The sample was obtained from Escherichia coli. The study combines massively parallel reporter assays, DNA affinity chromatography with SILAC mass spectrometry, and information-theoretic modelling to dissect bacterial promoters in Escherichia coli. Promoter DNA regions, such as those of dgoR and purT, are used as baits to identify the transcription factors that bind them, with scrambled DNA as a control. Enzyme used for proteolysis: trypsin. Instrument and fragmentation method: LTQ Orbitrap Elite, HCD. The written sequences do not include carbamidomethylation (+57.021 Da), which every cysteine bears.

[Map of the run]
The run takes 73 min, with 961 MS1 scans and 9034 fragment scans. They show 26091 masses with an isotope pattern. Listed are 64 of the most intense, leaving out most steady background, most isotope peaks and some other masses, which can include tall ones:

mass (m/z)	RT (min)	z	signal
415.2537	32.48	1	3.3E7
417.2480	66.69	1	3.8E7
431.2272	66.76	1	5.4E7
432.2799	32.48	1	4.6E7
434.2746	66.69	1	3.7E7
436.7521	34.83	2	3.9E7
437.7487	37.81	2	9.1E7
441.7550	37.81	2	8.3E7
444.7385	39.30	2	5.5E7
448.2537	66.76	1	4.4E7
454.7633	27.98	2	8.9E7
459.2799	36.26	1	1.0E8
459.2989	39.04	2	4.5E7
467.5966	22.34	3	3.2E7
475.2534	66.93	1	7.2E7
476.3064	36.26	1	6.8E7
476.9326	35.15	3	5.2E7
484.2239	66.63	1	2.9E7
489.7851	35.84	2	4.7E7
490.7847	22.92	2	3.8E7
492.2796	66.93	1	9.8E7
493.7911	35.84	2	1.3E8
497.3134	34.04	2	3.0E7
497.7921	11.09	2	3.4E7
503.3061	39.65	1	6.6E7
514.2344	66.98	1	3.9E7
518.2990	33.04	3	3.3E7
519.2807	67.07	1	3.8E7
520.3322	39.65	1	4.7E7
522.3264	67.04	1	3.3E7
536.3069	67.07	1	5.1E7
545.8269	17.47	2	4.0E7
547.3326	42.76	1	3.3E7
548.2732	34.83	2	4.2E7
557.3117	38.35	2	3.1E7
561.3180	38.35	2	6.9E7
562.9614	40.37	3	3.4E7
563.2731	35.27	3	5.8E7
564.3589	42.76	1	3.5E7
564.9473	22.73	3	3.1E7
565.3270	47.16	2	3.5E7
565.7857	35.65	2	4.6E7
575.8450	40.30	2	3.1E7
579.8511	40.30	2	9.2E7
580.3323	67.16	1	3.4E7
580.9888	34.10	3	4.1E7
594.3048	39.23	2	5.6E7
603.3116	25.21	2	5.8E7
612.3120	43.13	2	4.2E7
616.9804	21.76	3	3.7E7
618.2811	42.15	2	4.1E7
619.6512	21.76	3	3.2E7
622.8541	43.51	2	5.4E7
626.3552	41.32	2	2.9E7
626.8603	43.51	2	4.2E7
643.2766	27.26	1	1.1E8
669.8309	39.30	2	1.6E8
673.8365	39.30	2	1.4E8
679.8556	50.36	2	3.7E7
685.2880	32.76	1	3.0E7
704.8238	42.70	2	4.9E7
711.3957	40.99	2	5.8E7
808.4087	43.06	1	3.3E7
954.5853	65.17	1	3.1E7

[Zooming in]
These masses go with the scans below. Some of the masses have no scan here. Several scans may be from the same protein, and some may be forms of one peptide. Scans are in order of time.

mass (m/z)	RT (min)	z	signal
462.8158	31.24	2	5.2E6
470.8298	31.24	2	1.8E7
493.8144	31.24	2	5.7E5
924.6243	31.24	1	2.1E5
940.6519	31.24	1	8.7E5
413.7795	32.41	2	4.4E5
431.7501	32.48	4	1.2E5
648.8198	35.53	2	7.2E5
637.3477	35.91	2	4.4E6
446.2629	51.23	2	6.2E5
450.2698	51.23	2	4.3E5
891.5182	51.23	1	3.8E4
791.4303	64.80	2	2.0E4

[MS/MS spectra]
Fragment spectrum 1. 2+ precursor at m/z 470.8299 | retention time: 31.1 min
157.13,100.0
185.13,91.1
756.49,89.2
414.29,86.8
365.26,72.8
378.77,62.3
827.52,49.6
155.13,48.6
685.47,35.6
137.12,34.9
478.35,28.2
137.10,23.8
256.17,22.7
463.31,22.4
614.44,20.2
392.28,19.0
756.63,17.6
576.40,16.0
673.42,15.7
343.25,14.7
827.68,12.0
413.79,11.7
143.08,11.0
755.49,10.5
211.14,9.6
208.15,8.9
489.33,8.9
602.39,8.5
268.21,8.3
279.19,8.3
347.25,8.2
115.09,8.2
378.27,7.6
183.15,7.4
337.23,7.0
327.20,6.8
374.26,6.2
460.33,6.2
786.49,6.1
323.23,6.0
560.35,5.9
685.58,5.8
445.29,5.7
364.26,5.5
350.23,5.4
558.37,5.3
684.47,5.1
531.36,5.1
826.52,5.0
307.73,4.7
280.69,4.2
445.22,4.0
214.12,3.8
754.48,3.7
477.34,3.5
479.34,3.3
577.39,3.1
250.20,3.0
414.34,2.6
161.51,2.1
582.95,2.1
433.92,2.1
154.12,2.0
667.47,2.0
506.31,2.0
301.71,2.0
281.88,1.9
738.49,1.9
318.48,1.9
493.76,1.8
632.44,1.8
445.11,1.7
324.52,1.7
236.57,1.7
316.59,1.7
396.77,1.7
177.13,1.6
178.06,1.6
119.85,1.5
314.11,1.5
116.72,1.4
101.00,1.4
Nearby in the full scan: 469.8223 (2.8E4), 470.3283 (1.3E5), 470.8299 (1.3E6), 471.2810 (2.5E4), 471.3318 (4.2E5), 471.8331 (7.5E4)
Annotation: 115.09 internal AA-CO; 137.12 y1-H2O+; 143.08 internal AA; 155.13 y1+; 157.13 a2+; 183.15 internal LP-CO; 185.13 b2+; 208.15 internal AK[Label:13C(6)15N(2)]; 211.14 internal LP; 214.12 internal AAA; 250.20 y2-H2O+; 256.17 b3+; 268.21 y2+; 279.19 internal AAK[Label:13C(6)15N(2)]; 307.73 y5++; 327.20 b4+; 337.23 b7++; 343.25 y6++; 347.25 y3-H2O+; 350.23 internal AAAK[Label:13C(6)15N(2)]; 365.26 y3+; 378.77 y7++; 392.28 internal AAK[Label:13C(6)15N(2)]L; 414.29 y8++; 463.31 b5+; 478.35 y4+; 479.34 y4+ iso1; 576.40 b6+
Candidate: LAAAK[Label:13C(6)15N(2)]LPIK[Label:13C(6)15N(2)]
Estimated probability: 99%
Could also be: nothing close
From: Large ribosomal subunit protein uL16 (rplP, P0ADY9)

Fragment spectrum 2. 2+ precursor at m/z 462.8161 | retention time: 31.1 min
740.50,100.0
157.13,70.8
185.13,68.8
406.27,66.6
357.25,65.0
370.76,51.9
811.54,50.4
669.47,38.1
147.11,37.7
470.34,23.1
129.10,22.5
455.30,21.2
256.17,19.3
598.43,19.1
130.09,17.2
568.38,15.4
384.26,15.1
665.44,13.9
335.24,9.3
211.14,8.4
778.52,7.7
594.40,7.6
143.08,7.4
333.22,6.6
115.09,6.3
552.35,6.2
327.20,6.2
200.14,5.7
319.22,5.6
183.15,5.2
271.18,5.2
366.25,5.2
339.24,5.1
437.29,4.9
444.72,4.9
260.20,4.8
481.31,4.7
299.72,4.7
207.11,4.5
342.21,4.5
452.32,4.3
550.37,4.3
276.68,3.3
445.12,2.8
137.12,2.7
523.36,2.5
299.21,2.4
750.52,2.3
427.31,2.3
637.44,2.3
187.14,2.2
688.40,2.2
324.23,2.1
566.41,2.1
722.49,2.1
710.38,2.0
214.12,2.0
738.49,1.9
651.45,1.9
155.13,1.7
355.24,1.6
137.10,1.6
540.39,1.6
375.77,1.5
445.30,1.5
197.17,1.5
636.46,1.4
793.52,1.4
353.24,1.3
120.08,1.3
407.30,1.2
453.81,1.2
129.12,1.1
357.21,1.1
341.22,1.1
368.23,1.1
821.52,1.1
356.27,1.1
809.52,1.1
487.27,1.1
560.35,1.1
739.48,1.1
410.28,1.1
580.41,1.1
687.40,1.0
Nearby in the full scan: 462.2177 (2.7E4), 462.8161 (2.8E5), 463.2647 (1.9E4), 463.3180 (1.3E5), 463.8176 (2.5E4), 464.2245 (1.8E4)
Relative to scan 1, this peptide measures about 16.03 Da lighter. The peaks in common include scan 1's b2+, b3+ and b4+. Shifted by that mass, divided by the ion's charge: scan 1's y5++ to 299.72, y6++ to 335.24, y7++ to 370.76, y8++ to 406.27.
Annotation: 115.09 internal AA-CO; 129.10 y1-H2O+; 130.09 y1-NH3+; 143.08 internal AA; 147.11 y1+; 157.13 a2+; 183.15 internal LP-CO; 185.13 b2+; 200.14 internal AK; 211.14 internal LP; 214.12 internal AAA; 256.17 b3+; 260.20 y2+; 271.18 internal AAK; 299.21 a4+; 299.72 y5++; 324.23 internal LPI; 327.20 b4+; 333.22 b7++; 335.24 y6++; 339.24 y3-H2O+; 342.21 internal AAAK; 357.25 y3+; 370.76 y7++; 384.26 internal AAKL; 406.27 y8++; 410.28 internal AKLP; 427.31 a5+; 437.29 b5-H2O+; 452.32 y4-H2O+; 455.30 b5+; 470.34 y4+; 540.39 a6+; 550.37 b6-H2O+; 568.38 b6+; 598.43 y5+; 637.44 a7+; 665.44 b7+; 669.47 y6+; 740.50 y7+; 750.52 a8+; 778.52 b8+; 811.54 y8+
Candidate: LAAAKLPIK
Estimated probability: 99%
Could also be: nothing close
From: Large ribosomal subunit protein uL16 (rplP, P0ADY9)

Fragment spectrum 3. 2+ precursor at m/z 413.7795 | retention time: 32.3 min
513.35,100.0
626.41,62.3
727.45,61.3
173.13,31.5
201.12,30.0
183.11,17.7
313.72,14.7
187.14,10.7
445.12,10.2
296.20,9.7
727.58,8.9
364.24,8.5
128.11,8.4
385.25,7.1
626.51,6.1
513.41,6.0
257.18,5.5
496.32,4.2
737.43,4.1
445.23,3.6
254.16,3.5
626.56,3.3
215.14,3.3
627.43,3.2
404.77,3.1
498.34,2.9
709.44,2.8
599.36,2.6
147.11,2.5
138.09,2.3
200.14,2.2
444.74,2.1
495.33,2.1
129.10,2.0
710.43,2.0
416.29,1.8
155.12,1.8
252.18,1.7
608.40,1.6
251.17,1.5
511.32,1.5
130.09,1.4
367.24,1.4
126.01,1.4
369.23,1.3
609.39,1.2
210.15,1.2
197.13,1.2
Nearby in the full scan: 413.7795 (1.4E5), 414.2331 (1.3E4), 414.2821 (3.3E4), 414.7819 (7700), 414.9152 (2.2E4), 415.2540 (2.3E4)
Annotation: 129.10 y1-H2O+; 130.09 y1-NH3+; 147.11 y1+; 173.13 a2+; 183.11 b2-H2O+; 187.14 internal TL-CO; 197.13 internal TL-H2O; 201.12 b2+; 215.14 internal TL; 254.16 internal PR; 257.18 y4++; 296.20 b3-H2O+; 313.72 y5++; 364.24 y6++; 367.24 internal LPR; 404.77 parent-H2O++; 416.29 y3+; 496.32 y4-NH3+; 513.35 y4+
Candidate: VTLPRLK
Estimated probability: 98%
Could also be: nothing close
From: Ferric uptake regulation protein (fur, P0A9B1)

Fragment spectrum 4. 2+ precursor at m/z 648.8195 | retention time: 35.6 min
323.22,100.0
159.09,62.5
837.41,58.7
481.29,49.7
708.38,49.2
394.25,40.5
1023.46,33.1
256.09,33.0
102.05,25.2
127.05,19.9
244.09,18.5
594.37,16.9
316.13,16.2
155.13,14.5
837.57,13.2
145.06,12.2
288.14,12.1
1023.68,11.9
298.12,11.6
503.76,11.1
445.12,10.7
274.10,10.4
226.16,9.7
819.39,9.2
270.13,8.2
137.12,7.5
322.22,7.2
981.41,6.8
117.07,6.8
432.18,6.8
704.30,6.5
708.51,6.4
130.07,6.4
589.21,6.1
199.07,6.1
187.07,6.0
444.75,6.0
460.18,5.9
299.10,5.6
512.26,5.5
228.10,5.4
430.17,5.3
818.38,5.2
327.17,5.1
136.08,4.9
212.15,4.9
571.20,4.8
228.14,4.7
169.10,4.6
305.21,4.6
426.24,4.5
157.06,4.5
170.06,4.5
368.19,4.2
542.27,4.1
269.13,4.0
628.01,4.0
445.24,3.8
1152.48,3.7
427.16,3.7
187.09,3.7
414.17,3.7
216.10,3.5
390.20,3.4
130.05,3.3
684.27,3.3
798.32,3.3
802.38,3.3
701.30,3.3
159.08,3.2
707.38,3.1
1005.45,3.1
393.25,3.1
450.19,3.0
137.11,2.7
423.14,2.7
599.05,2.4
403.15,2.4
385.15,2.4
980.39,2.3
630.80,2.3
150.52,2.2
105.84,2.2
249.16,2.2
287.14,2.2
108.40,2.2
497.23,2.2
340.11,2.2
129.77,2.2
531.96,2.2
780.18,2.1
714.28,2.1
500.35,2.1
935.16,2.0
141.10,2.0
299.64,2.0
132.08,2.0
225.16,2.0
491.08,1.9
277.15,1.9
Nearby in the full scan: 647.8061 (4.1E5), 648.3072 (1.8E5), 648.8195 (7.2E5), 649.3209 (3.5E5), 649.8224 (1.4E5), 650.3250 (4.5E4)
Annotation: 102.05 imm(E); 117.07 a2+; 127.05 b2-H2O+; 137.12 y1-H2O+; 141.10 internal AP-CO; 145.06 b2+; 155.13 y1+; 159.08 internal SA; 159.09 imm(W); 169.10 internal AP; 216.10 internal EN-CO; 226.16 y2+; 228.14 internal NL; 244.09 internal EN; 256.09 b3-H2O+; 274.10 b3+; 288.14 internal EW-CO; 298.12 internal EW-H2O; 305.21 y3-H2O+; 316.13 internal EW; 323.22 y3+; 394.25 y4+; 430.17 internal WEN; 481.29 y5+; 503.76 y9-NH3++; 594.37 y6+
Candidate: GSEWENLSAPAK[Label:13C(6)15N(2)]
Estimated probability: 99%
Could also be: nothing close
From: Protein-export membrane protein SecG (secG, P0AGA1)

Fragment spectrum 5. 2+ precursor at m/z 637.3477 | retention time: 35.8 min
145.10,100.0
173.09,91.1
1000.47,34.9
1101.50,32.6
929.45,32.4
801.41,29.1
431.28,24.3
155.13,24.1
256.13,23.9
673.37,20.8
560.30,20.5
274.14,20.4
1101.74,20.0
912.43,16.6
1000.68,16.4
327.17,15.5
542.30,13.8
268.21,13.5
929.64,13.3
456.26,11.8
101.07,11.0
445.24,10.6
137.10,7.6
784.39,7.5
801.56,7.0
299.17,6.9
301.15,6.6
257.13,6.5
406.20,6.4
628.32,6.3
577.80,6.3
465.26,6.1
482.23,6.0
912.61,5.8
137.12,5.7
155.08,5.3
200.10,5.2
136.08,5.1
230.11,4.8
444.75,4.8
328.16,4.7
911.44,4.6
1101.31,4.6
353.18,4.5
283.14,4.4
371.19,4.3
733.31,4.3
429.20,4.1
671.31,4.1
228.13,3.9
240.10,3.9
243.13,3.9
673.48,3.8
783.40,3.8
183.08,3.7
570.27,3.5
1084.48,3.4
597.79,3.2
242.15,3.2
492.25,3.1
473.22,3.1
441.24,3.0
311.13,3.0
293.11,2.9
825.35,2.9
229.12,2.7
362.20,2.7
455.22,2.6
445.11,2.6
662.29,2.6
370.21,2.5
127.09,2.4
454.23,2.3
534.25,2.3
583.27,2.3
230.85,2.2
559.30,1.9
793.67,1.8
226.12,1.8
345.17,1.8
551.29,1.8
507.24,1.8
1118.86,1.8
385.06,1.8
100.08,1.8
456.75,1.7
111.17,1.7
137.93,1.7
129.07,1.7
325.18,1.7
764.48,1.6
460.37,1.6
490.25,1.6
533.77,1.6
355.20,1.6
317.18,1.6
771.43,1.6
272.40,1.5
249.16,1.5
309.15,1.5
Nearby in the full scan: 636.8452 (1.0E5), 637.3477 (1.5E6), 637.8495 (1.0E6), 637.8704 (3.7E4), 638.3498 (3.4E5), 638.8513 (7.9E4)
Annotation: 101.07 imm(Q); 136.08 imm(Y); 137.12 y1-H2O+; 145.10 a2+; 155.08 b2-H2O+; 155.13 y1+; 173.09 b2+; 200.10 internal AQ; 242.15 internal QL; 243.13 internal LE; 256.13 b3-H2O+; 257.13 internal QQ; 268.21 y2+; 274.14 b3+; 283.14 internal TAQ-H2O; 293.11 internal EY; 301.15 internal TAQ; 317.18 a4+; 327.17 b4-H2O+; 328.16 internal AQQ; 345.17 b4+; 353.18 internal QLE-H2O; 370.21 internal QQL; 371.19 internal QLE; 406.20 internal LEY; 431.28 y3+; 441.24 internal AQQL; 445.24 a5+; 455.22 b5-H2O+; 456.26 y7-H2O++; 456.75 y7-NH3++; 465.26 y7++; 473.22 b5+; 534.25 internal QLEY; 542.30 y4-H2O+
Candidate: TATAQQLEYLK[Label:13C(6)15N(2)]
Estimated probability: 99%
Could also be: nothing close
From: Adenine phosphoribosyltransferase (apt, Q8XD48)

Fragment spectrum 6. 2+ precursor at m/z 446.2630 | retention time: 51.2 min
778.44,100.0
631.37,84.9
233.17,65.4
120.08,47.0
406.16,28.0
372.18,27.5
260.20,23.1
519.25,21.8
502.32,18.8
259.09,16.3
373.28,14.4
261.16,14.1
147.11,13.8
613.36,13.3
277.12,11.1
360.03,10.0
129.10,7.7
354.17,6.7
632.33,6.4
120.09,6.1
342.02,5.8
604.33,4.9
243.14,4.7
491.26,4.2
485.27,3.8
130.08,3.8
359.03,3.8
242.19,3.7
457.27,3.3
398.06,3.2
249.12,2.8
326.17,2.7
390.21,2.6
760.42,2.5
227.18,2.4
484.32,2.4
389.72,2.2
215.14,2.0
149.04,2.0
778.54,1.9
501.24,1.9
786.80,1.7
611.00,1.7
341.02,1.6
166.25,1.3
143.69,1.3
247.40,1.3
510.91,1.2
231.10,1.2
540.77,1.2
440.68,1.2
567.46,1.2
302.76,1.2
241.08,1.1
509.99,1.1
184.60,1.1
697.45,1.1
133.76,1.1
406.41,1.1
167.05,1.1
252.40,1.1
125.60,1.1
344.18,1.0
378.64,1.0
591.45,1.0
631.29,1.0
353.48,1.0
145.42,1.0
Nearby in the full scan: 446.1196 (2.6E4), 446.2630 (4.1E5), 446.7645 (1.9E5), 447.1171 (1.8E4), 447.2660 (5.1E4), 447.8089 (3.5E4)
Annotation: 120.08 imm(F); 129.10 y1-H2O+; 130.08 y1-NH3+; 147.11 y1+; 215.14 internal EL-CO; 227.18 internal LL; 231.10 internal EE-CO; 233.17 a2+; 241.08 internal EE-H2O; 242.19 y2-H2O+; 243.14 internal EL; 249.12 internal FE-CO; 259.09 internal EE; 260.20 y2+; 261.16 b2+; 277.12 internal FE; 354.17 internal EEL-H2O; 372.18 internal EEL; 373.28 y3+; 389.72 y6++; 406.16 internal FEE; 484.32 y4-H2O+; 485.27 internal EELL; 491.26 a4+; 502.32 y4+; 519.25 b4+; 604.33 a5+; 613.36 y5-H2O+; 631.37 y5+; 632.33 b5+; 760.42 y6-H2O+; 778.44 y6+
Candidate: LFEELLK
Estimated probability: 99%
Could also be: nothing close
From: HTH-type transcriptional regulator DicA (dicA, P06966)

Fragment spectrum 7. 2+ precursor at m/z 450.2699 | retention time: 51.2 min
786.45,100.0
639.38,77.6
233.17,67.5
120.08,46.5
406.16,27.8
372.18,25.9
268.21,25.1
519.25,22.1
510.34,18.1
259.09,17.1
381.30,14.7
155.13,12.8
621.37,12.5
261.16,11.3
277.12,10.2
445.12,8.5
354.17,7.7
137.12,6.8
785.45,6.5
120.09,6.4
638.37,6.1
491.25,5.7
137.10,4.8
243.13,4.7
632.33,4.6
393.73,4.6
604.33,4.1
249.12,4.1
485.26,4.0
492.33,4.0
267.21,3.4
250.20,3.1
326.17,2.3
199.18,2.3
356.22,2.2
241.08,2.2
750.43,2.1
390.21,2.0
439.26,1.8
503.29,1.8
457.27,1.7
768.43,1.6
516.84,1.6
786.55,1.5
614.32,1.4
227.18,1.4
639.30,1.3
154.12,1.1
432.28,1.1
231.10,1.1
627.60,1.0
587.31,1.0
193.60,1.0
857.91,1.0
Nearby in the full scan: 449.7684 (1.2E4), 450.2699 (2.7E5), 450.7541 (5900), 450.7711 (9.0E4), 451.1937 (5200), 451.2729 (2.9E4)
Relative to scan 6, this peptide measures about 8.01 Da heavier. Shared peaks include that scan's b2+, b4+ and b5+. Shifted by that mass: scan 6's y1+ to 155.13, y2+ to 268.21, y3+ to 381.30, y4+ to 510.34, y5+ to 639.38.
Annotation: 120.08 imm(F); 137.12 y1-H2O+; 155.13 y1+; 199.18 internal LL-CO; 227.18 internal LL; 231.10 internal EE-CO; 233.17 a2+; 241.08 internal EE-H2O; 243.13 internal EL; 249.12 internal FE-CO; 250.20 y2-H2O+; 259.09 internal EE; 261.16 b2+; 268.21 y2+; 277.12 internal FE; 354.17 internal EEL-H2O; 356.22 internal ELL; 372.18 internal EEL; 381.30 y3+; 390.21 b3+; 393.73 y6++; 406.16 internal FEE; 485.26 internal EELL; 491.25 a4+; 492.33 y4-H2O+; 510.34 y4+; 519.25 b4+; 604.33 a5+; 614.32 b5-H2O+; 621.37 y5-H2O+; 632.33 b5+; 639.38 y5+; 768.43 y6-H2O+; 786.45 y6+
Candidate: LFEELLK[Label:13C(6)15N(2)]
Estimated probability: 99%
Could also be: nothing close
From: HTH-type transcriptional regulator DicA (dicA, P06966)

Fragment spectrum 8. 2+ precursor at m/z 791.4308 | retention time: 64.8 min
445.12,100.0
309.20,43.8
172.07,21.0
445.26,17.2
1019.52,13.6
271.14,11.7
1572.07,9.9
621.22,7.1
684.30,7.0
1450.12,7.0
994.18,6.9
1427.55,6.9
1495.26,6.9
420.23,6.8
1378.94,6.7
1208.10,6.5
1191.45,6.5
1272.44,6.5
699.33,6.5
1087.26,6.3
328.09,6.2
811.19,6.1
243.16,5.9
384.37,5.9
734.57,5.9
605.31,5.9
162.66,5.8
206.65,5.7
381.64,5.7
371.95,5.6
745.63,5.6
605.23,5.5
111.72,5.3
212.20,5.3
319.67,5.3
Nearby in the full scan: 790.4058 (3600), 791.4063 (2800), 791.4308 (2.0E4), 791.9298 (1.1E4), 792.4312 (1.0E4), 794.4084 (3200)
Annotation: 172.07 b2+; 271.14 b3+; 309.20 y3+; 420.23 y4-NH3+
Candidate: GNVEYWVALIQPGK[Label:13C(6)15N(2)]
Estimated probability: 60%
Could also be: something else (40%)
From: Large ribosomal subunit protein uL16 (rplP, P0ADY9), if the peptide is right

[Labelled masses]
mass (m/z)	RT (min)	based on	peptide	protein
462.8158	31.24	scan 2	LAAAKLPIK	rplP
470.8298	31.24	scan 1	LAAAK[Label:13C(6)15N(2)]LPIK[Label:13C(6)15N(2)]	rplP
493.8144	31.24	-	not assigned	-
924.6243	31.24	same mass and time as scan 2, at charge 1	LAAAKLPIK	rplP
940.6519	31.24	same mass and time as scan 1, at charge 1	LAAAK[Label:13C(6)15N(2)]LPIK[Label:13C(6)15N(2)]	rplP
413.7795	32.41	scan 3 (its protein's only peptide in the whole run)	VTLPRLK	fur (rests on one peptide)
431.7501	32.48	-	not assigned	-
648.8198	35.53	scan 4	GSEWENLSAPAK[Label:13C(6)15N(2)]	secG
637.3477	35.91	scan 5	TATAQQLEYLK[Label:13C(6)15N(2)]	apt
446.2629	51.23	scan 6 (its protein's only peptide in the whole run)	LFEELLK	dicA (rests on one peptide)
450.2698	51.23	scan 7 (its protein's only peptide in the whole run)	LFEELLK[Label:13C(6)15N(2)]	dicA (rests on one peptide)
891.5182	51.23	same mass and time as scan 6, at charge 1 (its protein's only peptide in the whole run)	LFEELLK	dicA (rests on one peptide)
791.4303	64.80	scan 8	GNVEYWVALIQPGK[Label:13C(6)15N(2)] (uncertain)	rplP, if the peptide is right